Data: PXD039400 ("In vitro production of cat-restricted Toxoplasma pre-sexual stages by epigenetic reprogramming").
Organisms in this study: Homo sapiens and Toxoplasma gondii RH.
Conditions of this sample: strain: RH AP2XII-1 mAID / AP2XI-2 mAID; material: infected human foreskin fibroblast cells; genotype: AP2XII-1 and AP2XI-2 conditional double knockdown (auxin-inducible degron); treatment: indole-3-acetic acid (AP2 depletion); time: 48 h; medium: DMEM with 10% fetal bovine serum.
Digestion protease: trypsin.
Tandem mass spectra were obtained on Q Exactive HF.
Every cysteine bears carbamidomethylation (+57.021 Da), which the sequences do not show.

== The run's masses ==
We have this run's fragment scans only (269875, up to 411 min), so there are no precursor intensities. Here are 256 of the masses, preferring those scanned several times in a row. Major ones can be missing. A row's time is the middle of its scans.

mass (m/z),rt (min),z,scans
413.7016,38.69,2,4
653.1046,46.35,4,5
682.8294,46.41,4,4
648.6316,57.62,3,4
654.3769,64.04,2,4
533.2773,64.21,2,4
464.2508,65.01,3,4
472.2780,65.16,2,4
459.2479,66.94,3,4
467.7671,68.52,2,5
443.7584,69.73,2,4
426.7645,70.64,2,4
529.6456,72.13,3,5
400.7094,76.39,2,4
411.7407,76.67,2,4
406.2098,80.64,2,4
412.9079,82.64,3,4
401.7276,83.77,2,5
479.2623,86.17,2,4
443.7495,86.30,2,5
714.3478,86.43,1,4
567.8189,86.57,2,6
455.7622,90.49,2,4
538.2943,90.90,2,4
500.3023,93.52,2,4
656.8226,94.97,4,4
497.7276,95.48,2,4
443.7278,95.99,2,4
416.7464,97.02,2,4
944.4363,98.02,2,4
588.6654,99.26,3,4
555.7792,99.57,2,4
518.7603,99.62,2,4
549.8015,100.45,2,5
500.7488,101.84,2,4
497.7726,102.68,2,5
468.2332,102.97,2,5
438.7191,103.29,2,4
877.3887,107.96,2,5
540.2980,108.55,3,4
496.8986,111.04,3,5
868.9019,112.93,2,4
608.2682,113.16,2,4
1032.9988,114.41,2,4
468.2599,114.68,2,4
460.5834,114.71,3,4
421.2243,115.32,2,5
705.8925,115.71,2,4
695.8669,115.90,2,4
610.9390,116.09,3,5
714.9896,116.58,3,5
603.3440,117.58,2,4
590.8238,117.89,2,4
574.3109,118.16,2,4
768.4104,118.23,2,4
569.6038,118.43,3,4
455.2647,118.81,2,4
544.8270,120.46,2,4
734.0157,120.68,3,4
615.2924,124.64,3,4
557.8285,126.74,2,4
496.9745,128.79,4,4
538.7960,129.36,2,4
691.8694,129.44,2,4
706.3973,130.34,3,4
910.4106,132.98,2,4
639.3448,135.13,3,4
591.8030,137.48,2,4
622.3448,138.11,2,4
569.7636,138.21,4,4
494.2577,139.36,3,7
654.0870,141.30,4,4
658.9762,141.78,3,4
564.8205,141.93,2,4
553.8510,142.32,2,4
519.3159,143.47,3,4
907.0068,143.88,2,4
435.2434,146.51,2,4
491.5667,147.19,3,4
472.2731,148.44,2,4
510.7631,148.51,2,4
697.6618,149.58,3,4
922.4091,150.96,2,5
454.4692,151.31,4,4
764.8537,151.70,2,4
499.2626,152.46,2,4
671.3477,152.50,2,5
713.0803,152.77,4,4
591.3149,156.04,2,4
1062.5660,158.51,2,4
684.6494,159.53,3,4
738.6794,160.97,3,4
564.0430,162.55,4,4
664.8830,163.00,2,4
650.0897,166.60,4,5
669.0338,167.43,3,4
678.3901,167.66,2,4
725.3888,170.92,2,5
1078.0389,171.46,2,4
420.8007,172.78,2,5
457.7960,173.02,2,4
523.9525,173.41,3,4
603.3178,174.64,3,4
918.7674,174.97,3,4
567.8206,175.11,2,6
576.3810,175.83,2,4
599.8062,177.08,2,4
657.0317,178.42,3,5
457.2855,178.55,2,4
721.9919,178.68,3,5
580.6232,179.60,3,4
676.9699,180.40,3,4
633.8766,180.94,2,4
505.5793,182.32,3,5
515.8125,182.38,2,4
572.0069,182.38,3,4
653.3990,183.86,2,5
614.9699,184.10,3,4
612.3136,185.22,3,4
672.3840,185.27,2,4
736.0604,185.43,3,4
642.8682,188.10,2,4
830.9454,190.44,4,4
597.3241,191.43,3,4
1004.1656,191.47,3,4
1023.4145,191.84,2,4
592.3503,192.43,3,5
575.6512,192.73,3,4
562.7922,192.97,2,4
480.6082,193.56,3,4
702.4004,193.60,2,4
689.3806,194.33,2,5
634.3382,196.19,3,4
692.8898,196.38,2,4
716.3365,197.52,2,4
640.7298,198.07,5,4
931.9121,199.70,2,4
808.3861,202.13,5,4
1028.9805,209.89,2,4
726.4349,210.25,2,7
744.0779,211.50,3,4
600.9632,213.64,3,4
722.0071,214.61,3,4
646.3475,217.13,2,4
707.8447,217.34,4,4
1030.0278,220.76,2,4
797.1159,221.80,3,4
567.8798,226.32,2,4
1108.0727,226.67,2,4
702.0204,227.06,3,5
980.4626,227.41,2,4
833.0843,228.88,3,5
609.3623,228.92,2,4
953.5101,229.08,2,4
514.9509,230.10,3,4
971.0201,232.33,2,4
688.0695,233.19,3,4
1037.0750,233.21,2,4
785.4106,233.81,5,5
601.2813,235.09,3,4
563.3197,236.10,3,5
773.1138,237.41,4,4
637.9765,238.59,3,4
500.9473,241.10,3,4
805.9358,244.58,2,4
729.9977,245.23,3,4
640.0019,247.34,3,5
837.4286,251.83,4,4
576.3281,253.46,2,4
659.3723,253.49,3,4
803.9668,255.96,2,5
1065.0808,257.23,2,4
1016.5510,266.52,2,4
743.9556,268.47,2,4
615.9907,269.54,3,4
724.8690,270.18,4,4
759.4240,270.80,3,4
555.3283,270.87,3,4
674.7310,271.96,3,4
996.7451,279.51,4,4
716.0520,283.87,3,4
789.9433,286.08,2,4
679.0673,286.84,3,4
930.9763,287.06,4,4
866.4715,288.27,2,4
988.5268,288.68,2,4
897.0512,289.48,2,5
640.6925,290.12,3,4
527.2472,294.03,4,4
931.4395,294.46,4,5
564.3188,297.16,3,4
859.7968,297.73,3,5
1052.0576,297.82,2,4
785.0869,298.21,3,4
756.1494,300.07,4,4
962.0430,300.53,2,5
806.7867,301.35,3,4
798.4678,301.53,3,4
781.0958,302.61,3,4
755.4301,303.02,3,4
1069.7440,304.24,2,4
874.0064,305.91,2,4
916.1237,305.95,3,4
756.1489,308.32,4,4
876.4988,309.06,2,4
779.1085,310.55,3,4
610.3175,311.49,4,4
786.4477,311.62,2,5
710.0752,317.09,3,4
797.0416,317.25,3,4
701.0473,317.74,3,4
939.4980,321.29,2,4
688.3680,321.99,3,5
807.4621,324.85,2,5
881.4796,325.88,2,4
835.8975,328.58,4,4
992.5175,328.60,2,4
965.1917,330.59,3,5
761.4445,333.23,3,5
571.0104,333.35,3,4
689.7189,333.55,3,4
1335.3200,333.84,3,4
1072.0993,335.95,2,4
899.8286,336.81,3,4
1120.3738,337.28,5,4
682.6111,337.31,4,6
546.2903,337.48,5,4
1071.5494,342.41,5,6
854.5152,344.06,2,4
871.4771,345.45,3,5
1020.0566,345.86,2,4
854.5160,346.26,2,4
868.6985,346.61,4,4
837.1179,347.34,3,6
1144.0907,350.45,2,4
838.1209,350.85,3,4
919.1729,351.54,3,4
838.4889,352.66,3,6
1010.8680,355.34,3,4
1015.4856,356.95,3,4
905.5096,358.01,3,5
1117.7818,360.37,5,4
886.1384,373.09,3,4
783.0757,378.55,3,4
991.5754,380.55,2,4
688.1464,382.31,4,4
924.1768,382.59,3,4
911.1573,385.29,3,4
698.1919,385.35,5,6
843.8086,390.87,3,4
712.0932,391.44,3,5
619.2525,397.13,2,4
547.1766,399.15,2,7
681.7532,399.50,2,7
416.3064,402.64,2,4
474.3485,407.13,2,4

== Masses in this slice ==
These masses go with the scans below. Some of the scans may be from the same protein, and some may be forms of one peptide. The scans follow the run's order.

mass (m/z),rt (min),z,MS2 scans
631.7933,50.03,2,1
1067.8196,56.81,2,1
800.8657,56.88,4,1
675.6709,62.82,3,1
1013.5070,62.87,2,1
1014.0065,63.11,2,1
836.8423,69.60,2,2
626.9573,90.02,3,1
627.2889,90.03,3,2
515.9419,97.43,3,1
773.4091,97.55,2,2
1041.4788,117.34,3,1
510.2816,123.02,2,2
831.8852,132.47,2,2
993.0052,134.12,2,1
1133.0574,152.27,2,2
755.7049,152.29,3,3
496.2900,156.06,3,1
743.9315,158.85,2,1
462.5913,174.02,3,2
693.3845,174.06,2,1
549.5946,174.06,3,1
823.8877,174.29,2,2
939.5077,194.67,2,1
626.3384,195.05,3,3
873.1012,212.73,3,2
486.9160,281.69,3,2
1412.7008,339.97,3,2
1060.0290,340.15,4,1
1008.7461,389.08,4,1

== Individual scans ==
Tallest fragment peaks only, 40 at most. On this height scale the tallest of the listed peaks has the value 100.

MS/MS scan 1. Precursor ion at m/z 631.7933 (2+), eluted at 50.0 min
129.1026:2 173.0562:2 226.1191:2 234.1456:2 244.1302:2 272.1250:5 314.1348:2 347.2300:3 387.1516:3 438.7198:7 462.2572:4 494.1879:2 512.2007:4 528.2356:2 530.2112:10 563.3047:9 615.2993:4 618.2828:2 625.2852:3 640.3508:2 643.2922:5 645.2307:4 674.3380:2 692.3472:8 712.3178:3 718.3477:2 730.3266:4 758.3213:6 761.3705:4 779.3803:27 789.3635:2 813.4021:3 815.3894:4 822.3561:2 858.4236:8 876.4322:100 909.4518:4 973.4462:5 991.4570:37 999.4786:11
Interpreted peaks: y2 +SK at 234.1456 | y3 +L at 347.2300 | y4 +D at 462.2572 | y5 +T at 563.3047 | y6 +E at 692.3472 | y7 +S at 779.3803 | y8 +P at 876.4322 | y8(2+) at 438.7198 | y9 +D at 991.4570 | b2 +DG at 173.0562 | b3 +V at 272.1250 | b4 +D at 387.1516 | y1-18 at 129.1026 | y6-18 at 674.3380 | y7-18 at 761.3705 | y8-18 at 858.4236 | y9-18 at 973.4462 | a3 at 244.1302 | internal PSE at 314.1348 | internal PSETD at 530.2112 | internal PSETDL at 643.2922
Top hit: DGVDPSETDLSK
Chance of being right: 0.99

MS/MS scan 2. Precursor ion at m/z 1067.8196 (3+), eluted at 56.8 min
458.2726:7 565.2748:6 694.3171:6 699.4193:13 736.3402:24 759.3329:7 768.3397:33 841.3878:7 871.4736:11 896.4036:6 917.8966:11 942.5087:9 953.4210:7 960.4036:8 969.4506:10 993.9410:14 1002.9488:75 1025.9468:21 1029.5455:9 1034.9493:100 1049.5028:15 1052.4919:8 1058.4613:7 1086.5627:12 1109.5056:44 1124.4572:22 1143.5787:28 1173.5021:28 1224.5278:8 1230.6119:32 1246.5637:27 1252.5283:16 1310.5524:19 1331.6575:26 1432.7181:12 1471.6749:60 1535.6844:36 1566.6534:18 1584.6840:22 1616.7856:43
Interpreted peaks: y4 at 458.2726 | y7 +LGA at 699.4193 | y9 +GD at 871.4736 | y10 +A at 942.5087 | y11 +S at 1029.5455 | y12 +G at 1086.5627 | y13 +G at 1143.5787 | y14 +S at 1230.6119 | y15 +T at 1331.6575 | y16 +T at 1432.7181 | y18 +PS at 1616.7856 | b9 at 1124.4572 | b11 +GA at 1252.5283 | b15 at 1584.6840 | b15-18 at 1566.6534 | a11 at 1224.5278
Top hit: RHASFSCYDGASGTSPSTTSGGSAGDLGAPVSR with an M+1 precursor
Chance of being right: 0.90

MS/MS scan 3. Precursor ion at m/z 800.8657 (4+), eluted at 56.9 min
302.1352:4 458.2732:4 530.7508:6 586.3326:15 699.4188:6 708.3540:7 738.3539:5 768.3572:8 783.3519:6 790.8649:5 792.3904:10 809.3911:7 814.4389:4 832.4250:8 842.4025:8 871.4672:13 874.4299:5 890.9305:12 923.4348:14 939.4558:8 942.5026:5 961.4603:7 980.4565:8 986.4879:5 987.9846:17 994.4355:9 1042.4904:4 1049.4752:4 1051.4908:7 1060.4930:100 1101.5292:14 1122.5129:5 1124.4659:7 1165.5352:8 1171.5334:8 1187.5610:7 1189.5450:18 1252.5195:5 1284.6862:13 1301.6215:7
Interpreted peaks: y4 at 458.2732 | y6 +GA at 586.3326 | y7 +L at 699.4188 | y8 +D at 814.4389 | y9 +G at 871.4672 | y10 +A at 942.5026 | b9 at 1124.4659 | b11 +GA at 1252.5195
Top hit: RHASFSCYDGASGTSPSTTSGGSAGDLGAPVSR
Chance of being right: 0.90

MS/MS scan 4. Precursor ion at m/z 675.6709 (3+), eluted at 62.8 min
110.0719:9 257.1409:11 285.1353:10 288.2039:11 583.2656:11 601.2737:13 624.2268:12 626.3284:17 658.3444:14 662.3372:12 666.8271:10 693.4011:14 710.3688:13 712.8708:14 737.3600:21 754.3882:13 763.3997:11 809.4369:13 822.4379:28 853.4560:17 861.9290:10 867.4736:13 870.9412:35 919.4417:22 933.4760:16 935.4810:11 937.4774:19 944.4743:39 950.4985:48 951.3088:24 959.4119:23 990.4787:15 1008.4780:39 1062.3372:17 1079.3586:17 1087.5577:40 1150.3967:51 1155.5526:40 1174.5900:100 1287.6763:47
Interpreted peaks: y2 +LR at 288.2039 | y5 +LYE at 693.4011 | y6 +E at 822.4379 | y7 +Q at 950.4985 | y8 +H at 1087.5577 | y9 +S at 1174.5900 | y10 +L at 1287.6763 | y11(2+) +H at 712.8708 | y12(2+) +T at 763.3997 | y15(2+) +GSA at 870.9412 | y16(2+) +F at 944.4743 | b2 +HF at 285.1353 | b6 at 601.2737 | y7-17 at 933.4760 | y12-18(2+) at 754.3882 | y15-18(2+) at 861.9290 | b6-18 at 583.2656 | a2 at 257.1409 | imm. H at 110.0719
Top hit: HFGSATHLSHQELYELR
Chance of being right: 0.99

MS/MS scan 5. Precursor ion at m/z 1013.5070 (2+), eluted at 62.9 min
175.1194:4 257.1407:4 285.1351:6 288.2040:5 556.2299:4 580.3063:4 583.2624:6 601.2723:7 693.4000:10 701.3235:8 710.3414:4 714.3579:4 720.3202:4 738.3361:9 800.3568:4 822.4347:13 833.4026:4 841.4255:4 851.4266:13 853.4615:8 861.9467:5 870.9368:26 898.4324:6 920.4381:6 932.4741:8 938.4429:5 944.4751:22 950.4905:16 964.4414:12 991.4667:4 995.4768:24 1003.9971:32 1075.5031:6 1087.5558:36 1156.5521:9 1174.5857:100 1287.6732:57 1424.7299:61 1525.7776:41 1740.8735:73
Interpreted peaks: y1 +R at 175.1194 | y2 +L at 288.2040 | y4 +YE at 580.3063 | y5 +L at 693.4000 | y6 +E at 822.4347 | y7 +Q at 950.4905 | y8 +H at 1087.5558 | y9 +S at 1174.5857 | y10 +L at 1287.6732 | y11 +H at 1424.7299 | y12 +T at 1525.7776 | y15 +GSA at 1740.8735 | y15(2+) at 870.9368 | y16(2+) +F at 944.4751 | b2 +HF at 285.1351 | b6 at 601.2723 | b7 +H at 738.3361 | b8 +L at 851.4266 | b9 +S at 938.4429 | b10 +H at 1075.5031 | y7-18 at 932.4741 | y15-18(2+) at 861.9467 | b6-18 at 583.2624 | b7-18 at 720.3202 | b8-18 at 833.4026 | b9-18 at 920.4381 | a2 at 257.1407 | a7 at 710.3414 | parent-18(2+) at 1003.9971
Top hit: HFGSATHLSHQELYELR with an M+1 precursor
Chance of being right: 0.99

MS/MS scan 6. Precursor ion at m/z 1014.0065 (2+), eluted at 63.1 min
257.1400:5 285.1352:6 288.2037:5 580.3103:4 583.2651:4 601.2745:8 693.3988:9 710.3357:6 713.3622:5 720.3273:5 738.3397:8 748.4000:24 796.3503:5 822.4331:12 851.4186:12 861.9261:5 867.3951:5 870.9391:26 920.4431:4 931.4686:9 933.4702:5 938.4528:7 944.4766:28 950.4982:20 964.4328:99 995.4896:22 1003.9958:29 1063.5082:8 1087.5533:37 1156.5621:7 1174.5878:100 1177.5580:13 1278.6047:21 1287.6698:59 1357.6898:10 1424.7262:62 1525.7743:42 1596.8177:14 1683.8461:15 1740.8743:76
Interpreted peaks: y2 +LR at 288.2037 | y4 +YE at 580.3103 | y5 +L at 693.3988 | y6 +E at 822.4331 | y7 +Q at 950.4982 | y8 +H at 1087.5533 | y9 +S at 1174.5878 | y10 +L at 1287.6698 | y11 +H at 1424.7262 | y12 +T at 1525.7743 | y13 +A at 1596.8177 | y14 +S at 1683.8461 | y15 +G at 1740.8743 | y15(2+) at 870.9391 | y16(2+) +F at 944.4766 | b2 +HF at 285.1352 | b6 at 601.2745 | b7 +H at 738.3397 | b8 +L at 851.4186 | b9 +S at 938.4528 | y7-17 at 933.4702 | y15-18(2+) at 861.9261 | b6-18 at 583.2651 | b7-18 at 720.3273 | b9-18 at 920.4431 | a2 at 257.1400 | a7 at 710.3357 | parent-18(2+) at 1003.9958
Top hit: HFGSATHLSHQELYELR with an M+2 precursor
Chance of being right: 0.99

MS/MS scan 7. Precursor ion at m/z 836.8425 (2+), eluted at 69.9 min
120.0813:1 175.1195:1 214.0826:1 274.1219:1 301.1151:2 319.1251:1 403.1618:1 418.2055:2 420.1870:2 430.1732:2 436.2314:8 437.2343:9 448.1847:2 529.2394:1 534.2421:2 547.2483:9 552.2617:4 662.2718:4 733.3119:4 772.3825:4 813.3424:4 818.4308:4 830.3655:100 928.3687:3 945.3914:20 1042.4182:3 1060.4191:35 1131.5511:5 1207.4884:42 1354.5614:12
Interpreted peaks: y1 +R at 175.1195 | y3 +NE at 418.2055 | y4 +E at 547.2483 | y5 +D at 662.2718 | y6 +A at 733.3119 | y7 +P at 830.3655 | y8 +D at 945.3914 | y9 +D at 1060.4191 | y10 +F at 1207.4884 | y11 +F at 1354.5614 | b4 at 319.1251 | y4-18 at 529.2394 | y7-17 at 813.3424 | y8-17 at 928.3687 | y9-18 at 1042.4182 | b3-18 at 214.0826 | b4-18 at 301.1151 | b5-18 at 448.1847 | imm. F at 120.0813
Top hit: SSGSFFDDPADENER
Chance of being right: 0.99

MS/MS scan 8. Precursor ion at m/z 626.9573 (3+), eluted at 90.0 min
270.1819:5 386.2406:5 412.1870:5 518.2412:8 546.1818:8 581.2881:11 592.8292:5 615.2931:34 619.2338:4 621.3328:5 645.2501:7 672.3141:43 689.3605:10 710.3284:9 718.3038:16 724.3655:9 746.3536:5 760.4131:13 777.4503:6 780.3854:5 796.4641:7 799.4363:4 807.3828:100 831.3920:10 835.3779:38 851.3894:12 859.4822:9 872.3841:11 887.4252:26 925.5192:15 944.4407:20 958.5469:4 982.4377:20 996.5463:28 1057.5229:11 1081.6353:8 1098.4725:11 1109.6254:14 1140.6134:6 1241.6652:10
Interpreted peaks: y7 at 872.3841 | y9 +PE at 1098.4725 | b3 +TYF at 412.1870
Top hit: TYFLQQPEYCAETTK
Chance of being right: 0.60
Another precursor seems to contribute: GVLFYGPPGCGK, 2+, precursor 626.31. Ions: b3 at 270.1819 | y5 at 518.2412 | y6 at 615.2931 | y7 at 672.3141 | y8 at 835.3779

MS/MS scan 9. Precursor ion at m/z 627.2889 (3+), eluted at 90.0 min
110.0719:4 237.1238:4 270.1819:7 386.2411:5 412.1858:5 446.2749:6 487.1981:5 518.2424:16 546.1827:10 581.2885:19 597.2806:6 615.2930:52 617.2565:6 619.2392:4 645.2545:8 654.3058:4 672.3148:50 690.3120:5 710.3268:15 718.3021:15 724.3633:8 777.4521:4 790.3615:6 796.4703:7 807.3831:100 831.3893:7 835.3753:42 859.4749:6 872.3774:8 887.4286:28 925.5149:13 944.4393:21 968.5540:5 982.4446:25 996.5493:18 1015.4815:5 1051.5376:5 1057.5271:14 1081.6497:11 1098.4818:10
Interpreted peaks: y7 at 872.3774 | y9 +PE at 1098.4818 | b3 +TYF at 412.1858 | b5 +LQ[Deamidated] at 654.3058 | a2 at 237.1238
Top hit: TYFLQ[Deamidated]QPEYCAETTK
Chance of being right: 0.20
Could also be: TYFLQQPEYCAETTK with an M+1 precursor 0.10; TYFLQQ[Deamidated]PEYCAETTK 0.10

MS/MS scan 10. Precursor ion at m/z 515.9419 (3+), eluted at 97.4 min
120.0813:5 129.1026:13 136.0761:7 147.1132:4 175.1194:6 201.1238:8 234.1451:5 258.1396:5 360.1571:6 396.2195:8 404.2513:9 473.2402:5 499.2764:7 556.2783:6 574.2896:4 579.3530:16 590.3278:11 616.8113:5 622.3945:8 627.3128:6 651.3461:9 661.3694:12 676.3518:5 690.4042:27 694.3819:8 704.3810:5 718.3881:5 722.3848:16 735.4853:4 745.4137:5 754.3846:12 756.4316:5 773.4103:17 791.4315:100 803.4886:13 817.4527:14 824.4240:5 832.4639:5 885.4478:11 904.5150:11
Interpreted peaks: y1 +K at 147.1132 | y2 +S at 234.1451 | y4 +AV at 404.2513 | y5 +W at 590.3278 | y6 +A at 661.3694 | y7 +Y at 824.4240 | y11(2+) at 616.8113 | b6 at 651.3461 | b7 +A at 722.3848 | b8 +Y at 885.4478 | y1-18 at 129.1026 | b7-18 at 704.3810 | parent(2+) at 773.4103 | imm. Y at 136.0761
Top hit: LTVHEAAYAWAVSK
Chance of being right: 0.99
Another precursor seems to contribute: KLPDFLTAK, 2+, precursor 516.81. Ions: y5 at 579.3530 | y6 at 694.3819 | y7 at 791.4315 | y8 at 904.5150

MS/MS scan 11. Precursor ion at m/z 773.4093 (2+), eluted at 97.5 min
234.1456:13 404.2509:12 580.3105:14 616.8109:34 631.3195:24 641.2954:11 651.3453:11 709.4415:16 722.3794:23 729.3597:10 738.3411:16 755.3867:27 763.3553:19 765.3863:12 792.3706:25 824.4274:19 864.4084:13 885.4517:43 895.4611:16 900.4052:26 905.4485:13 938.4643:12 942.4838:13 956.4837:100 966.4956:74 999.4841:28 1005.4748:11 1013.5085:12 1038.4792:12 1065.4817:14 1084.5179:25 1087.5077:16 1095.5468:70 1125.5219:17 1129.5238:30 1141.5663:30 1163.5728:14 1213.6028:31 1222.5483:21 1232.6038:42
Same neutral mass as scan 10, in a different charge state and at about the same time. Recurring here: scan 10's b6, b7, b8, y2, y4, y7 and y11(2+).
Interpreted peaks: y2 +SK at 234.1456 | y4 +AV at 404.2509 | y7 +YAW at 824.4274 | y8 +A at 895.4611 | y9 +A at 966.4956 | y10 +E at 1095.5468 | y11 +H at 1232.6038 | y11(2+) at 616.8109 | b5 at 580.3105 | b6 +A at 651.3453 | b7 +A at 722.3794 | b8 +Y at 885.4517 | b9 +A at 956.4837 | b11 +WA at 1213.6028 | b9-18 at 938.4643
Top hit: LTVHEAAYAWAVSK
Chance of being right: 0.99

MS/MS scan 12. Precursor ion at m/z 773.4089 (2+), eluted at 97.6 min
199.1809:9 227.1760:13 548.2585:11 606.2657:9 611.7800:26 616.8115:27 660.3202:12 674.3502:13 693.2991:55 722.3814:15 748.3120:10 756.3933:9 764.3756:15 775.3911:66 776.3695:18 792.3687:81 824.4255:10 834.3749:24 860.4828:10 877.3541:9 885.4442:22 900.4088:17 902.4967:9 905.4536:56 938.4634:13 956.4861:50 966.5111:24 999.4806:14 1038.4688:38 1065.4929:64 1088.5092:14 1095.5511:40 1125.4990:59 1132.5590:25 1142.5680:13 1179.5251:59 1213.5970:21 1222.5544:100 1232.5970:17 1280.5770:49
The same neutral mass as scan 10, in a different charge state and at about the same time. Recurring here: that scan's b7, b8, y7 and y11(2+).
Interpreted peaks: y7 at 824.4255 | y9 +AA at 966.5111 | y10 +E at 1095.5511 | y11 +H at 1232.5970 | y11(2+) at 616.8115 | b7 at 722.3814 | b8 +Y at 885.4442 | b9 +A at 956.4861 | b10 +W at 1142.5680 | b11 +A at 1213.5970 | b9-18 at 938.4634
Top hit: LTVHEAAYAWAVSK
Chance of being right: 0.99

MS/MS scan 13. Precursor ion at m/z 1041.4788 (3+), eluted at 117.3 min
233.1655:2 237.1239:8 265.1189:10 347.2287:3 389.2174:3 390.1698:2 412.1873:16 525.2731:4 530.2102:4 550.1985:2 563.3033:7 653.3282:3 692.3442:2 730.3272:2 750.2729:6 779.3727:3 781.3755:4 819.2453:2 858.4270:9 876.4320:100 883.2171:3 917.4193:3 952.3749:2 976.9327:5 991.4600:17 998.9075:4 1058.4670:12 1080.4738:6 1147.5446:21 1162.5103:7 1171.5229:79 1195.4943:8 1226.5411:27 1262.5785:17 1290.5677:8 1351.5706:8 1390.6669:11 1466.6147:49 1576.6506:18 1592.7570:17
Compared with scan 1, this peptide measures about 1859.84 Da heavier. The peaks in common include that scan's y3, y5, y6, y7, y8 and y9.
Interpreted peaks: y3 +LSK at 347.2287 | y5 +TD at 563.3033 | y6 +E at 692.3442 | y7 +S at 779.3727 | y8 +P at 876.4320 | y9 +D at 991.4600 | y11 +GV at 1147.5446 | y12 +D at 1262.5785 | y13 +K at 1390.6669 | y15 +TT at 1592.7570 | y18(2+) +CAE at 976.9327 | y19(2+) +Y at 1058.4670 | y21(2+) +PE at 1171.5229 | b2 +TY at 265.1189 | b3 +F at 412.1873 | b4 +L at 525.2731 | b5 +Q at 653.3282 | b6 +Q at 781.3755 | y8-18 at 858.4270 | y21-18(2+) at 1162.5103 | y22-18(2+) at 1226.5411 | y23-18(2+) at 1290.5677 | a2 at 237.1239 | internal FLQ at 389.2174 | internal PSETD at 530.2102 | internal PEYC at 550.1985 | internal PEYCAE at 750.2729
Top hit: TYFLQQPEYCAETTKDGVDPSETDLSK
Chance of being right: 0.99

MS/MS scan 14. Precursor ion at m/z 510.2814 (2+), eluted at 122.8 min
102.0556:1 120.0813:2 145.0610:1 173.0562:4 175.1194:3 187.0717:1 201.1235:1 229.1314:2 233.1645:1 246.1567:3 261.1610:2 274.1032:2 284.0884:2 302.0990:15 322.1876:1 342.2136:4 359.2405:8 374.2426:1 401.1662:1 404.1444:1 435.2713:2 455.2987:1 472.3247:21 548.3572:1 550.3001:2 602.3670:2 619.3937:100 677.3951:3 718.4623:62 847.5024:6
Interpreted peaks: y1 +R at 175.1194 | y2 +A at 246.1567 | y3 +L at 359.2405 | y4 +L at 472.3247 | y5 +F at 619.3937 | y6 +V at 718.4623 | y7 +E at 847.5024 | b2 +DG at 173.0562 | b3 +E at 302.0990 | b4 +V at 401.1662 | y2-17 at 229.1314 | y3-17 at 342.2136 | y4-17 at 455.2987 | y5-17 at 602.3670 | b3-18 at 284.0884 | a2 at 145.0610 | a3 at 274.1032 | internal GE at 187.0717 | internal FL-28 at 233.1645 | internal FL at 261.1610 | internal FLL at 374.2426 | imm. E at 102.0556 | imm. F at 120.0813
Top hit: DGEVFLLAR
Chance of being right: 0.99

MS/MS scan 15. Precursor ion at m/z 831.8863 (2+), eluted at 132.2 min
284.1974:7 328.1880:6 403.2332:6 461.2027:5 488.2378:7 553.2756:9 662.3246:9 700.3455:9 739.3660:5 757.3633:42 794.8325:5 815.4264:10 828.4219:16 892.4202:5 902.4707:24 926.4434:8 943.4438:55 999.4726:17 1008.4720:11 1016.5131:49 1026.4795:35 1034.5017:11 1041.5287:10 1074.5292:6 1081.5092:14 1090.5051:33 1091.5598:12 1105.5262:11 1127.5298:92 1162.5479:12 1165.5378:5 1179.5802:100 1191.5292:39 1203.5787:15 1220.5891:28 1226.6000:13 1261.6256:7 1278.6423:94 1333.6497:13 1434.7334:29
Interpreted peaks: y4 at 553.2756 | y5 +F at 700.3455 | y6 +G at 757.3633 | y7 +W at 943.4438 | y9 +TM[Oxidation] at 1191.5292 | y8-64 at 1026.4795 | y9-64 at 1127.5298 | y10-64 at 1226.6000
Top hit: LGDSVTM[Oxidation]WGFYSQR
Chance of being right: 0.90

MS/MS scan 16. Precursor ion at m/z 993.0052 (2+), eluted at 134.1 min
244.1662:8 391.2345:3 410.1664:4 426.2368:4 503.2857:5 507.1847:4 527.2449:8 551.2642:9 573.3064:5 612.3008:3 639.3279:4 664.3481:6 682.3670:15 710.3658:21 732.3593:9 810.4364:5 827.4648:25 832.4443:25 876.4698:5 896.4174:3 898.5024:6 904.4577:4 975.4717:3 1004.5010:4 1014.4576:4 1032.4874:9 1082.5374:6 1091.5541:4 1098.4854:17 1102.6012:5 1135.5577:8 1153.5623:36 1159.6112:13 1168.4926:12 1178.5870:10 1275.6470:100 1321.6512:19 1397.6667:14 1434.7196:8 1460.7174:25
Interpreted peaks: y2 +PK at 244.1662 | y3 +F at 391.2345 | y4 +C at 551.2642 | y5 +I at 664.3481 | y7 +PA at 832.4443 | y10 +TSA at 1091.5541 | y11 +S at 1178.5870 | y12 +P at 1275.6470 | b5 at 426.2368 | b6 +F at 573.3064 | b7 +H at 710.3658 | b11 at 1082.5374 | b12 +A at 1153.5623 | b14 +PA at 1321.6512 | b15 +I at 1434.7196 | b12-18 at 1135.5577 | a7 at 682.3670 | internal PSAVFH at 639.3279
Top hit: APSAVFHPSTSAPAICFPK
Chance of being right: 0.99

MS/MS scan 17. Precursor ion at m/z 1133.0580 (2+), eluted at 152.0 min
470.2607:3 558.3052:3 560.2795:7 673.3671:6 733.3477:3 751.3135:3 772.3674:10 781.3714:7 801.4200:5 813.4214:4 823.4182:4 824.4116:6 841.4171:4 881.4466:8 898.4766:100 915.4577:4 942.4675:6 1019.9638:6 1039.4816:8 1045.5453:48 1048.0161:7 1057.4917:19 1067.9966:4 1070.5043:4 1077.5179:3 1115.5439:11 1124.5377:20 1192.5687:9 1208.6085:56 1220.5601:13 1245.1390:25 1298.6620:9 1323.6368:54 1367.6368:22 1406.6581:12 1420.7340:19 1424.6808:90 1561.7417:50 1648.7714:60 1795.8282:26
Interpreted peaks: y4 at 560.2795 | y5 +I at 673.3671 | y6 +Q at 801.4200 | y7 +P at 898.4766 | y8 +F at 1045.5453 | y9 +Y at 1208.6085 | y10 +D at 1323.6368 | y11 +T at 1424.6808 | y12 +H at 1561.7417 | y12(2+) at 781.3714 | y13 +S at 1648.7714 | y14 +F at 1795.8282 | y16(2+) +NE at 1019.9638 | b4 at 470.2607 | b7 +FSH at 841.4171 | b8 +T at 942.4675 | b9 +D at 1057.4917 | b10 +Y at 1220.5601 | b11 +F at 1367.6368 | y7-17 at 881.4466 | y11-18 at 1406.6581 | y12-18(2+) at 772.3674 | y17-17(2+) at 1067.9966 | b7-18 at 823.4182 | b9-18 at 1039.4816 | a7 at 813.4214 | a10 at 1192.5687 | parent-17(2+) at 1124.5377
Top hit: ILNEFSHTDYFPQIQQER
Chance of being right: 0.99

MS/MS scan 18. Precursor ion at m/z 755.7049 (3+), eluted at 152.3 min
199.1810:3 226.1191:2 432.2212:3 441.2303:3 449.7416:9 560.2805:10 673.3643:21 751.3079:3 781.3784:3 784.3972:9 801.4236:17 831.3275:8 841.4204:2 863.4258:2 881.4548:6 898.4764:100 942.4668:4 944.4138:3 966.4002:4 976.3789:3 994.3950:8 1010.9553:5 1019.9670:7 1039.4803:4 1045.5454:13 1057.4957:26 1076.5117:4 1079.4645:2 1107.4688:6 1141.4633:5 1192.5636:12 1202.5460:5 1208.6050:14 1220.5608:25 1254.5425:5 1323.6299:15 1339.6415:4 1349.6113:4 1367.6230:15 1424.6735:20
Same neutral mass as scan 17, at another charge and at about the same time. Shared peaks include scan 17's y6, y7, y8, y9, y10, y11, y12(2+) and y16(2+).
Interpreted peaks: y3 +QER at 432.2212 | y4 +Q at 560.2805 | y5 +I at 673.3643 | y6 +Q at 801.4236 | y7 +P at 898.4764 | y7(2+) at 449.7416 | y8 +F at 1045.5454 | y9 +Y at 1208.6050 | y10 +D at 1323.6299 | y11 +T at 1424.6735 | y12(2+) +H at 781.3784 | y16(2+) at 1019.9670 | y17(2+) +L at 1076.5117 | b7 at 841.4204 | b8 +T at 942.4668 | b9 +D at 1057.4957 | b10 +Y at 1220.5608 | b11 +F at 1367.6230 | y6-17 at 784.3972 | y7-17 at 881.4548 | y7-17(2+) at 441.2303 | y16-18(2+) at 1010.9553 | b9-18 at 1039.4803 | b10-18 at 1202.5460 | b11-18 at 1349.6113 | a2 at 199.1810 | a10 at 1192.5636 | a11 at 1339.6415 | internal PQ at 226.1191
Top hit: ILNEFSHTDYFPQIQQER
Chance of being right: 0.99

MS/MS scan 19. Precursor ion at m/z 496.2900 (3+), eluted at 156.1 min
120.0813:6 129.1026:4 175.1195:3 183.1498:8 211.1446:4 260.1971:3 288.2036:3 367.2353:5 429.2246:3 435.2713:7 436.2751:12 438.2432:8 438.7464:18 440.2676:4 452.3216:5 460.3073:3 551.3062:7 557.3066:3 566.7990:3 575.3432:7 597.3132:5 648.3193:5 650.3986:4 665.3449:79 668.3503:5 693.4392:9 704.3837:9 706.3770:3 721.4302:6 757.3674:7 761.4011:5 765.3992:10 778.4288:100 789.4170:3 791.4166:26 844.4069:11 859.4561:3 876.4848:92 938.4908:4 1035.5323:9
Interpreted peaks: y2 +LK at 260.1971 | y4 +TV at 460.3073 | y5 +D at 575.3432 | y6 +E at 704.3837 | y7 +S at 791.4166 | y8 +F at 938.4908 | y9 +P at 1035.5323 | y10(2+) +P at 566.7990 | b4 at 452.3216 | y1-18 at 129.1026 | imm. F at 120.0813
Top hit: LKLPPFSEDTVLK
Chance of being right: 0.90

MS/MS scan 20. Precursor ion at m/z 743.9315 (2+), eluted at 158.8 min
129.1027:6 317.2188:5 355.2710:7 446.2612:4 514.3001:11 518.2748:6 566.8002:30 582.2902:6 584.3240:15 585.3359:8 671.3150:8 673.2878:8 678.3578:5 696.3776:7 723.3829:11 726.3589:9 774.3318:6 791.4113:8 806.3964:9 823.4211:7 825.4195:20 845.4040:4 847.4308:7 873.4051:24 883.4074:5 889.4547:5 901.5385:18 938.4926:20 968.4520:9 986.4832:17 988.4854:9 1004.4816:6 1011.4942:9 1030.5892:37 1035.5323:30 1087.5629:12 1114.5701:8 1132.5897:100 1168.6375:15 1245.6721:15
Same neutral mass as scan 19, at another charge, but 3 min later. Recurring here: scan 19's y7, y8, y9 and y10(2+).
Interpreted peaks: y7 at 791.4113 | y8 +F at 938.4926 | y9 +P at 1035.5323 | y9(2+) at 518.2748 | y10 +P at 1132.5897 | y10(2+) at 566.8002 | y11 +L at 1245.6721 | b3 +LKL at 355.2710 | y1-18 at 129.1027 | y10-18 at 1114.5701 | internal PPFSED at 673.2878
Top hit: LKLPPFSEDTVLK
Chance of being right: 0.90

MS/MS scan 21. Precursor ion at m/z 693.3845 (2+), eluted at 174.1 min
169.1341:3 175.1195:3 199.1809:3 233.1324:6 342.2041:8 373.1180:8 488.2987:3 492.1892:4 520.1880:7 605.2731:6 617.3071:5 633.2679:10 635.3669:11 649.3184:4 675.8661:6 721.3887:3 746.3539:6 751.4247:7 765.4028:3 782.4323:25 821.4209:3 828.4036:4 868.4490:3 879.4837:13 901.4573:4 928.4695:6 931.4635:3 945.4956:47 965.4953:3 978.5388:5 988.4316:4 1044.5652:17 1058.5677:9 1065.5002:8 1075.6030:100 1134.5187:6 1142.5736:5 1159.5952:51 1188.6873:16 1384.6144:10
Interpreted peaks: y1 +R at 175.1195 | y4 +ANK at 488.2987 | y5 +F at 635.3669 | y6 +F at 782.4323 | y7 +Y at 945.4956 | y8 +V at 1044.5652 | y9 +D at 1159.5952 | b3 +LLD at 342.2041 | y6-17 at 765.4028 | y7-17 at 928.4695 | y9-17 at 1142.5736 | a2 at 199.1809
Top hit: LLDVYFFANKR
Chance of being right: 0.99
Another precursor seems to contribute: M[Oxidation]IPCDFLIPVQTQHPIR, 3+, precursor 694.36. Ions: y6 at 751.4247 | y7 at 879.4837 | y9 at 1075.6030 | y10 at 1188.6873

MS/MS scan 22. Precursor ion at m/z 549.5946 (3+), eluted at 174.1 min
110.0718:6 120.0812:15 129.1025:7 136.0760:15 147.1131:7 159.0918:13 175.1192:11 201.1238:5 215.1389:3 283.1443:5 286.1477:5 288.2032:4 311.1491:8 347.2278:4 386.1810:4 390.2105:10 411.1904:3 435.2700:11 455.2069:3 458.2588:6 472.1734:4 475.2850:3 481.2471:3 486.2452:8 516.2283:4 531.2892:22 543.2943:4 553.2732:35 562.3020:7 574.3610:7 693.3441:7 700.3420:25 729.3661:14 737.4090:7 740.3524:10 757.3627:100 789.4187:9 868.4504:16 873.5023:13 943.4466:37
Relative to scan 15, the neutral mass is about 16.00 Da lighter. Recurring here: that scan's y4, y5, y6 and y7.
Interpreted peaks: y1 +R at 175.1192 | y3 +SQ at 390.2105 | y4 +Y at 553.2732 | y5 +F at 700.3420 | y6 +G at 757.3627 | y7 +W at 943.4466 | y2-17 at 286.1477 | internal VT at 201.1238 | imm. F at 120.0812 | imm. Y at 136.0760 | imm. W at 159.0918
Top hit: LGDSVTMWGFYSQR
Chance of being right: 0.90

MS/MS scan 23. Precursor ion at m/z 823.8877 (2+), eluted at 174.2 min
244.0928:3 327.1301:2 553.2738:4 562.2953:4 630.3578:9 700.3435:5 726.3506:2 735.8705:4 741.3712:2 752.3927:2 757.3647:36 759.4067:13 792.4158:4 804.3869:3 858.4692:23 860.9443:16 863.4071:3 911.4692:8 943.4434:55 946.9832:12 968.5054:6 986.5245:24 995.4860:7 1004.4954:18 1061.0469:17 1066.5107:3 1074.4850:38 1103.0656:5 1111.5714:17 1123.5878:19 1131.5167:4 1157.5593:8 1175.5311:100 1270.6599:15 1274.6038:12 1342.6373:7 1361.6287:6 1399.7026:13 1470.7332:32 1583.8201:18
The same neutral mass as scan 22, at another charge and at about the same time. The peaks in common include that scan's y4, y5, y6 and y7.
Interpreted peaks: y4 at 553.2738 | y5 +F at 700.3435 | y6 +G at 757.3647 | y7 +W at 943.4434 | y8 +M at 1074.4850 | y9 +T at 1175.5311 | y10 +V at 1274.6038 | y11 +S at 1361.6287
Top hit: LGDSVTMWGFYSQR
Chance of being right: 0.99

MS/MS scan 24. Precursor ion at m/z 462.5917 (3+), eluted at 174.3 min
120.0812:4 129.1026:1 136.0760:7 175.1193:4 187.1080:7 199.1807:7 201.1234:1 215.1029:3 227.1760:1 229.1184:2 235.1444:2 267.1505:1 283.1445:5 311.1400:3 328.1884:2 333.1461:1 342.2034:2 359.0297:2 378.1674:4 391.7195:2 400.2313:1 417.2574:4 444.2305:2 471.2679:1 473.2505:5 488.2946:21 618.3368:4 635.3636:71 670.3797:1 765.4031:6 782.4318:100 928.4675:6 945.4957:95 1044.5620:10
Same neutral mass as scan 21, at another charge and at about the same time. Shared peaks include scan 21's b3, y1, y4, y5, y6, y7 and y8.
Interpreted peaks: y1 +R at 175.1193 | y3 +NK at 417.2574 | y4 +A at 488.2946 | y5 +F at 635.3636 | y6 +F at 782.4318 | y6(2+) at 391.7195 | y7 +Y at 945.4957 | y7(2+) at 473.2505 | y8 +V at 1044.5620 | b2 +LL at 227.1760 | b3 +D at 342.2034 | y3-17 at 400.2313 | y4-17 at 471.2679 | y5-17 at 618.3368 | y6-17 at 765.4031 | y7-17 at 928.4675 | a2 at 199.1807 | internal DV-28 at 187.1080 | internal LD-28 at 201.1234 | internal DV at 215.1029 | internal LD at 229.1184 | internal YF-28 at 283.1445 | internal YF at 311.1400 | internal LDV at 328.1884 | internal DVY at 378.1674 | imm. F at 120.0812 | imm. Y at 136.0760
Top hit: LLDVYFFANKR
Chance of being right: 0.99

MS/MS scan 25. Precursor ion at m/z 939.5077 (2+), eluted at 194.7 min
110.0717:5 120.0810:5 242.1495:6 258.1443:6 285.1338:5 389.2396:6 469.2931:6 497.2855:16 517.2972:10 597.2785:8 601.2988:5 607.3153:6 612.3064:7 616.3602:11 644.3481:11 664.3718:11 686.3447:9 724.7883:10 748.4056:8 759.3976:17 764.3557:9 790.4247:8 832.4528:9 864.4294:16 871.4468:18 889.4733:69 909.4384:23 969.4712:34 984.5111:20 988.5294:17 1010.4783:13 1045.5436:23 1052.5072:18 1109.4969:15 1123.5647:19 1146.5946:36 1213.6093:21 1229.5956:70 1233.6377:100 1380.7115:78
Interpreted peaks: y3 +IEK at 389.2396 | y5 +GA at 517.2972 | y6 +F at 664.3718 | y8 +PA at 832.4528 | y12 at 1146.5946 | y13 +S at 1233.6377 | y14 +F at 1380.7115 | y15(2+) +H at 759.3976 | b4 at 497.2855 | b5 +F at 644.3481 | b8 +SGT at 889.4733 | b9 +V at 988.5294 | b10 +G at 1045.5436 | b12(2+) +PA at 607.3153 | y2-18 at 258.1443 | b8-18 at 871.4468 | a4 at 469.2931 | a5 at 616.3602 | internal GAI at 242.1495 | internal HF at 285.1338 | imm. H at 110.0717 | imm. F at 120.0810
Top hit: FIVHFSGTVGPAFGAIEK with an M+1 precursor
Chance of being right: 0.99

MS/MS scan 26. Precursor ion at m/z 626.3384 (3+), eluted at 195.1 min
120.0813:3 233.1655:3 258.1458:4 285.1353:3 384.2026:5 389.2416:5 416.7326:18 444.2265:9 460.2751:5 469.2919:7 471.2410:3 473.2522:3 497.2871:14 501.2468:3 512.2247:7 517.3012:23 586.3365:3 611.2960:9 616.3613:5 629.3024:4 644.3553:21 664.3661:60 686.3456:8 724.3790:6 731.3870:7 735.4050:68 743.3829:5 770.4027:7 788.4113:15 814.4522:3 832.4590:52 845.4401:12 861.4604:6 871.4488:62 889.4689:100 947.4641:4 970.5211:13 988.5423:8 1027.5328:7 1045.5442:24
Interpreted peaks: y3 +IEK at 389.2416 | y4 +A at 460.2751 | y5 +G at 517.3012 | y6 +F at 664.3661 | y7 +A at 735.4050 | y8 +P at 832.4590 | y8(2+) at 416.7326 | b4 at 497.2871 | b5 +F at 644.3553 | b6 +S at 731.3870 | b7 +G at 788.4113 | b8 +T at 889.4689 | b9 +V at 988.5423 | b10 +G at 1045.5442 | y2-18 at 258.1458 | y8-18 at 814.4522 | b7-18 at 770.4027 | b8-18 at 871.4488 | b9-18 at 970.5211 | b10-18 at 1027.5328 | a2 at 233.1655 | a4 at 469.2919 | a5 at 616.3613 | a8 at 861.4604 | internal HF at 285.1353 | internal VHF at 384.2026 | internal PAFGA at 444.2265 | imm. F at 120.0813
Top hit: FIVHFSGTVGPAFGAIEK
Chance of being right: 0.99

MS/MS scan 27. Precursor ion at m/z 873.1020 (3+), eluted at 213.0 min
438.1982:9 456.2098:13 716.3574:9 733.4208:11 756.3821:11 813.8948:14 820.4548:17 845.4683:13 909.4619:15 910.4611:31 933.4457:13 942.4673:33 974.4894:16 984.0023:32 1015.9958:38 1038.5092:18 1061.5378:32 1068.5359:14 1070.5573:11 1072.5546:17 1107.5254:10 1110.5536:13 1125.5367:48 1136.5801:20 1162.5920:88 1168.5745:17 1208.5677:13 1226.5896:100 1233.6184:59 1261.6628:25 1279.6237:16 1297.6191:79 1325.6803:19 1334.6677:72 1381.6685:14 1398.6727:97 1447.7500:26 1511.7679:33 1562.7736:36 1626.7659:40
Interpreted peaks: y7 at 909.4619 | y8 +E at 1038.5092 | y9 +S at 1125.5367 | y10 +T at 1226.5896 | y11 +A at 1297.6191 | y12 +T at 1398.6727 | y13 +L at 1511.7679 | y13(2+) at 756.3821 | y14 +D at 1626.7659 | y14(2+) at 813.8948 | y17(2+) +GTV at 942.4673 | y18(2+) +F at 1015.9958 | y19(2+) +L at 1072.5546 | y7-64 at 845.4683 | y9-64 at 1061.5378 | y9-18 at 1107.5254 | y10-64 at 1162.5920 | y10-18 at 1208.5677 | y11-64 at 1233.6184 | y11-18 at 1279.6237 | y12-64 at 1334.6677 | y13-64 at 1447.7500 | y17-64(2+) at 910.4611 | y17-18(2+) at 933.4457 | y18-64(2+) at 984.0023 | b5-18 at 456.2098 | b7-18 at 716.3574
Top hit: LGDSTLFGTVDLTATSEFRPM[Oxidation]SQK
Chance of being right: 0.90

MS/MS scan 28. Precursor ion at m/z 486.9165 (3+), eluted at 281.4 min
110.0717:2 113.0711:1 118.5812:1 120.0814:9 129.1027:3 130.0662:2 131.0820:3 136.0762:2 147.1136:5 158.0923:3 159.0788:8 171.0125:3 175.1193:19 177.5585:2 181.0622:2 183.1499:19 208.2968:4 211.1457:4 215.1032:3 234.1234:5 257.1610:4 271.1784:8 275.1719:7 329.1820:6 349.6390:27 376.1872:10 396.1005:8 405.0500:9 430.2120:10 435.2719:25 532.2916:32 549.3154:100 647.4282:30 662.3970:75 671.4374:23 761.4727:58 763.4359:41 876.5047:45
Interpreted peaks: y1 +R at 175.1193 | y4 +AFR at 549.3154 | y4(2+) at 275.1719 | y5 +L at 662.3970 | b2 +GT at 159.0788 | y1-17 at 158.0923 | y4-17 at 532.2916 | a2 at 131.0820 | imm. F at 120.0814 | imm. Y at 136.0762
Top hit: GTGYRM[Oxidation]DLAFRR
Chance of being right: 0.70

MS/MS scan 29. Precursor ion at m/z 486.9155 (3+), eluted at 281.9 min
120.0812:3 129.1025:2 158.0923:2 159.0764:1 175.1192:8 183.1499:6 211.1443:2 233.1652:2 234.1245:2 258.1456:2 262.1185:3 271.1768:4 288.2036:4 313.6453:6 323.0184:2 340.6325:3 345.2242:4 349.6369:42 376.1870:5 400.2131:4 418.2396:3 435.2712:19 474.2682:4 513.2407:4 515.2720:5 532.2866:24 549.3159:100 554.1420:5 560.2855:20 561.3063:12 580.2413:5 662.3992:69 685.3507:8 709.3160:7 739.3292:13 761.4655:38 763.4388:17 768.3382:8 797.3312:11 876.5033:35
Interpreted peaks: y1 +R at 175.1192 | y4 +AFR at 549.3159 | y5 +L at 662.3992 | b2 +GT at 159.0764 | b7 at 797.3312 | y1-17 at 158.0923 | y8-17(2+) at 532.2866 | imm. F at 120.0812
Top hit: GTGYRM[Oxidation]DLAFRR
Chance of being right: 0.90

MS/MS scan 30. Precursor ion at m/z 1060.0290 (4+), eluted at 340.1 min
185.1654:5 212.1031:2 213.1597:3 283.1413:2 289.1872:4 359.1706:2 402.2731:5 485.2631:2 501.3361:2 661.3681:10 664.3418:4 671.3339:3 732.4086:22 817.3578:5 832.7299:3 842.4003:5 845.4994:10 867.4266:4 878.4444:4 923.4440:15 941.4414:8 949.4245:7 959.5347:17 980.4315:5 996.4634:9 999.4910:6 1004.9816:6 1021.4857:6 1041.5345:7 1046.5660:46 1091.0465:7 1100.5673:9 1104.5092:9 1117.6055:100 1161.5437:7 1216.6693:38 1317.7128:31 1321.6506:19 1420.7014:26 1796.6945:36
Interpreted peaks: y3 +AAK at 289.1872 | y4 +I at 402.2731 | y5 +V at 501.3361 | y6 +C at 661.3681 | y7 +A at 732.4086 | y8 +L at 845.4994 | y9 +N at 959.5347 | y10 +S at 1046.5660 | y11 +A at 1117.6055 | y12 +V at 1216.6693 | y13 +T at 1317.7128 | b2 +VI at 213.1597 | b5 +SAN at 485.2631 | b7 +AD at 671.3339 | b17(2+) at 923.4440 | b18(2+) +Y at 1004.9816 | y11-17 at 1100.5673 | b18-17(2+) at 996.4634 | a2 at 185.1654
Top hit: VISANADAYYNHLGLNEYYFQTATAQTVASNLACVIAAK with an M+1 precursor
Chance of being right: 0.85

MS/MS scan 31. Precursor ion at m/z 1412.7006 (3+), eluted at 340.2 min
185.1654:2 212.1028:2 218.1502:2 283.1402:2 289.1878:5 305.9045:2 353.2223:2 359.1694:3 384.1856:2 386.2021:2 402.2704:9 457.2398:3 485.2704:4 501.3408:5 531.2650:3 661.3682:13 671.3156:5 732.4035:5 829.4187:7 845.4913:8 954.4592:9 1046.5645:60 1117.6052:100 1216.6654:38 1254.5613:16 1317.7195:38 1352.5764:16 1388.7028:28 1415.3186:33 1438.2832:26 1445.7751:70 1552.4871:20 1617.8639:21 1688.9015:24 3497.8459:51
Interpreted peaks: y2 +AK at 218.1502 | y3 +A at 289.1878 | y4 +I at 402.2704 | y5 +V at 501.3408 | y6 +C at 661.3682 | y7 +A at 732.4035 | y8 +L at 845.4913 | y10 +SN at 1046.5645 | y11 +A at 1117.6052 | y12 +V at 1216.6654 | y13 +T at 1317.7195 | y14 +Q at 1445.7751 | y16 +TA at 1617.8639 | y17 +A at 1688.9015 | b5 at 485.2704 | b4-18 at 353.2223 | a2 at 185.1654 | internal ISAN at 386.2021
Top hit: VISANADAYYNHLGLNEYYFQTATAQTVASNLACVIAAK
Chance of being right: 0.90

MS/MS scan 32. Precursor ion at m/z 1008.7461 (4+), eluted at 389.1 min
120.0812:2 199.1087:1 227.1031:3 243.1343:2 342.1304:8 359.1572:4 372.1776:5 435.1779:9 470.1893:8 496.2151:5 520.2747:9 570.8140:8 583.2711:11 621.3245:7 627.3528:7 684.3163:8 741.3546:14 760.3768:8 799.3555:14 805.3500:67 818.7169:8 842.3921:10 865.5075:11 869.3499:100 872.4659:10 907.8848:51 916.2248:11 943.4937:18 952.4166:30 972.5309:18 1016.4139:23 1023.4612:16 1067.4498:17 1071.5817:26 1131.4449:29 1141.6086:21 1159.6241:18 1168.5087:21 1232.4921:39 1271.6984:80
Interpreted peaks: y4 at 496.2151 | y7 +PEM[Oxidation] at 869.3499 | y7(2+) at 435.1779 | y8 +F at 1016.4139 | y9 +D at 1131.4449 | y10 +T at 1232.4921 | y15(2+) at 907.8848 | b4 at 520.2747 | b10 at 1071.5817 | b12 +SI at 1271.6984 | y7-64 at 805.3500 | y8-64 at 952.4166 | y9-64 at 1067.4498 | b12-18(2+) at 627.3528 | internal EP-28 at 199.1087 | internal EP at 227.1031 | internal IE at 243.1343 | internal PED at 342.1304 | internal IEE at 372.1776 | internal PEDQ at 470.1893 | internal PEDQL at 583.2711 | internal PEDQLT at 684.3163 | imm. F at 120.0812
Top hit: KYVEPLANGVSIITTFIEELPEDQLTDFPEM[Oxidation]SM[Oxidation]SR
Chance of being right: 0.90

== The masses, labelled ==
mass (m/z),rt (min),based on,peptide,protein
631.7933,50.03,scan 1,DGVDPSETDLSK,Glutamate/leucine/phenylalanine/valine dehydrogenase family protein (A0A125YQU5)
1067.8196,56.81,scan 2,RHASFSCYDGASGTSPSTTSGGSAGDLGAPVSR with an M+1 precursor,Glutamate/leucine/phenylalanine/valine dehydrogenase family protein (A0A125YQU5)
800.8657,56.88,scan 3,RHASFSCYDGASGTSPSTTSGGSAGDLGAPVSR,Glutamate/leucine/phenylalanine/valine dehydrogenase family protein (A0A125YQU5)
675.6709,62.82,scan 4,HFGSATHLSHQELYELR,Glutamate/leucine/phenylalanine/valine dehydrogenase family protein (A0A125YQU5)
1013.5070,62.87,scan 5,HFGSATHLSHQELYELR with an M+1 precursor,Glutamate/leucine/phenylalanine/valine dehydrogenase family protein (A0A125YQU5)
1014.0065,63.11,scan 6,HFGSATHLSHQELYELR with an M+2 precursor,Glutamate/leucine/phenylalanine/valine dehydrogenase family protein (A0A125YQU5)
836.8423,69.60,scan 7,SSGSFFDDPADENER,Glutamate/leucine/phenylalanine/valine dehydrogenase family protein (A0A125YQU5)
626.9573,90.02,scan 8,TYFLQQPEYCAETTK (uncertain),"Glutamate/leucine/phenylalanine/valine dehydrogenase family protein (A0A125YQU5), if the peptide is right"
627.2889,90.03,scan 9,TYFLQ[Deamidated]QPEYCAETTK (only a guess),"Glutamate/leucine/phenylalanine/valine dehydrogenase family protein (A0A125YQU5), if the peptide is right"
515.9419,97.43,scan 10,LTVHEAAYAWAVSK,Glutamate/leucine/phenylalanine/valine dehydrogenase family protein (A0A125YQU5)
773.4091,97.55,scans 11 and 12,LTVHEAAYAWAVSK,Glutamate/leucine/phenylalanine/valine dehydrogenase family protein (A0A125YQU5)
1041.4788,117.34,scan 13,TYFLQQPEYCAETTKDGVDPSETDLSK,Glutamate/leucine/phenylalanine/valine dehydrogenase family protein (A0A125YQU5)
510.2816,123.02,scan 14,DGEVFLLAR,Glutamate/leucine/phenylalanine/valine dehydrogenase family protein (A0A125YQU5)
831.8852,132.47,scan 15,LGDSVTM[Oxidation]WGFYSQR,Glutamate/leucine/phenylalanine/valine dehydrogenase family protein (A0A125YQU5)
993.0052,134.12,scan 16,APSAVFHPSTSAPAICFPK,Glutamate/leucine/phenylalanine/valine dehydrogenase family protein (A0A125YQU5)
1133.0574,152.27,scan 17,ILNEFSHTDYFPQIQQER,Glutamate/leucine/phenylalanine/valine dehydrogenase family protein (A0A125YQU5)
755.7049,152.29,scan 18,ILNEFSHTDYFPQIQQER,Glutamate/leucine/phenylalanine/valine dehydrogenase family protein (A0A125YQU5)
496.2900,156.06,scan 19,LKLPPFSEDTVLK,Glutamate/leucine/phenylalanine/valine dehydrogenase family protein (A0A125YQU5)
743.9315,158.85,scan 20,LKLPPFSEDTVLK,Glutamate/leucine/phenylalanine/valine dehydrogenase family protein (A0A125YQU5)
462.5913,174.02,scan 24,LLDVYFFANKR,Glutamate/leucine/phenylalanine/valine dehydrogenase family protein (A0A125YQU5)
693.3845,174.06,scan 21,LLDVYFFANKR,Glutamate/leucine/phenylalanine/valine dehydrogenase family protein (A0A125YQU5)
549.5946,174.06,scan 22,LGDSVTMWGFYSQR,Glutamate/leucine/phenylalanine/valine dehydrogenase family protein (A0A125YQU5)
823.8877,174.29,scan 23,LGDSVTMWGFYSQR,Glutamate/leucine/phenylalanine/valine dehydrogenase family protein (A0A125YQU5)
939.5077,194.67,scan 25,FIVHFSGTVGPAFGAIEK with an M+1 precursor,Glutamate/leucine/phenylalanine/valine dehydrogenase family protein (A0A125YQU5)
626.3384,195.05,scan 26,FIVHFSGTVGPAFGAIEK,Glutamate/leucine/phenylalanine/valine dehydrogenase family protein (A0A125YQU5)
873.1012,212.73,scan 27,LGDSTLFGTVDLTATSEFRPM[Oxidation]SQK,Glutamate/leucine/phenylalanine/valine dehydrogenase family protein (A0A125YQU5)
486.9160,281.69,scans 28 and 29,GTGYRM[Oxidation]DLAFRR,Glutamate/leucine/phenylalanine/valine dehydrogenase family protein (A0A125YQU5)
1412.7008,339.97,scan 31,VISANADAYYNHLGLNEYYFQTATAQTVASNLACVIAAK,Glutamate/leucine/phenylalanine/valine dehydrogenase family protein (A0A125YQU5)
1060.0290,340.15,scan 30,VISANADAYYNHLGLNEYYFQTATAQTVASNLACVIAAK with an M+1 precursor,Glutamate/leucine/phenylalanine/valine dehydrogenase family protein (A0A125YQU5)
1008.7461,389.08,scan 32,KYVEPLANGVSIITTFIEELPEDQLTDFPEM[Oxidation]SM[Oxidation]SR,Glutamate/leucine/phenylalanine/valine dehydrogenase family protein (A0A125YQU5)

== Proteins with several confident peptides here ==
- Scans 1, 2, 3, 4, 5, 6, 7, 10, 11, 12, 13, 14, 15, 16, 17, 18, 19, 20, 21, 22, 23, 24, 25, 26, 27, 29, 30, 31 and 32: 17 peptides of Glutamate/leucine/phenylalanine/valine dehydrogenase family protein (TGVEG_249390, A0A125YQU5, Toxoplasma gondii). These scans cover residues 104-155, 166-189, 211-276, 315-329, 332-369, 401-412, 423-471, 500-531, 535-551 and 554-566 of its 1206 residues. Scans 8, 9 and 28 may belong here too.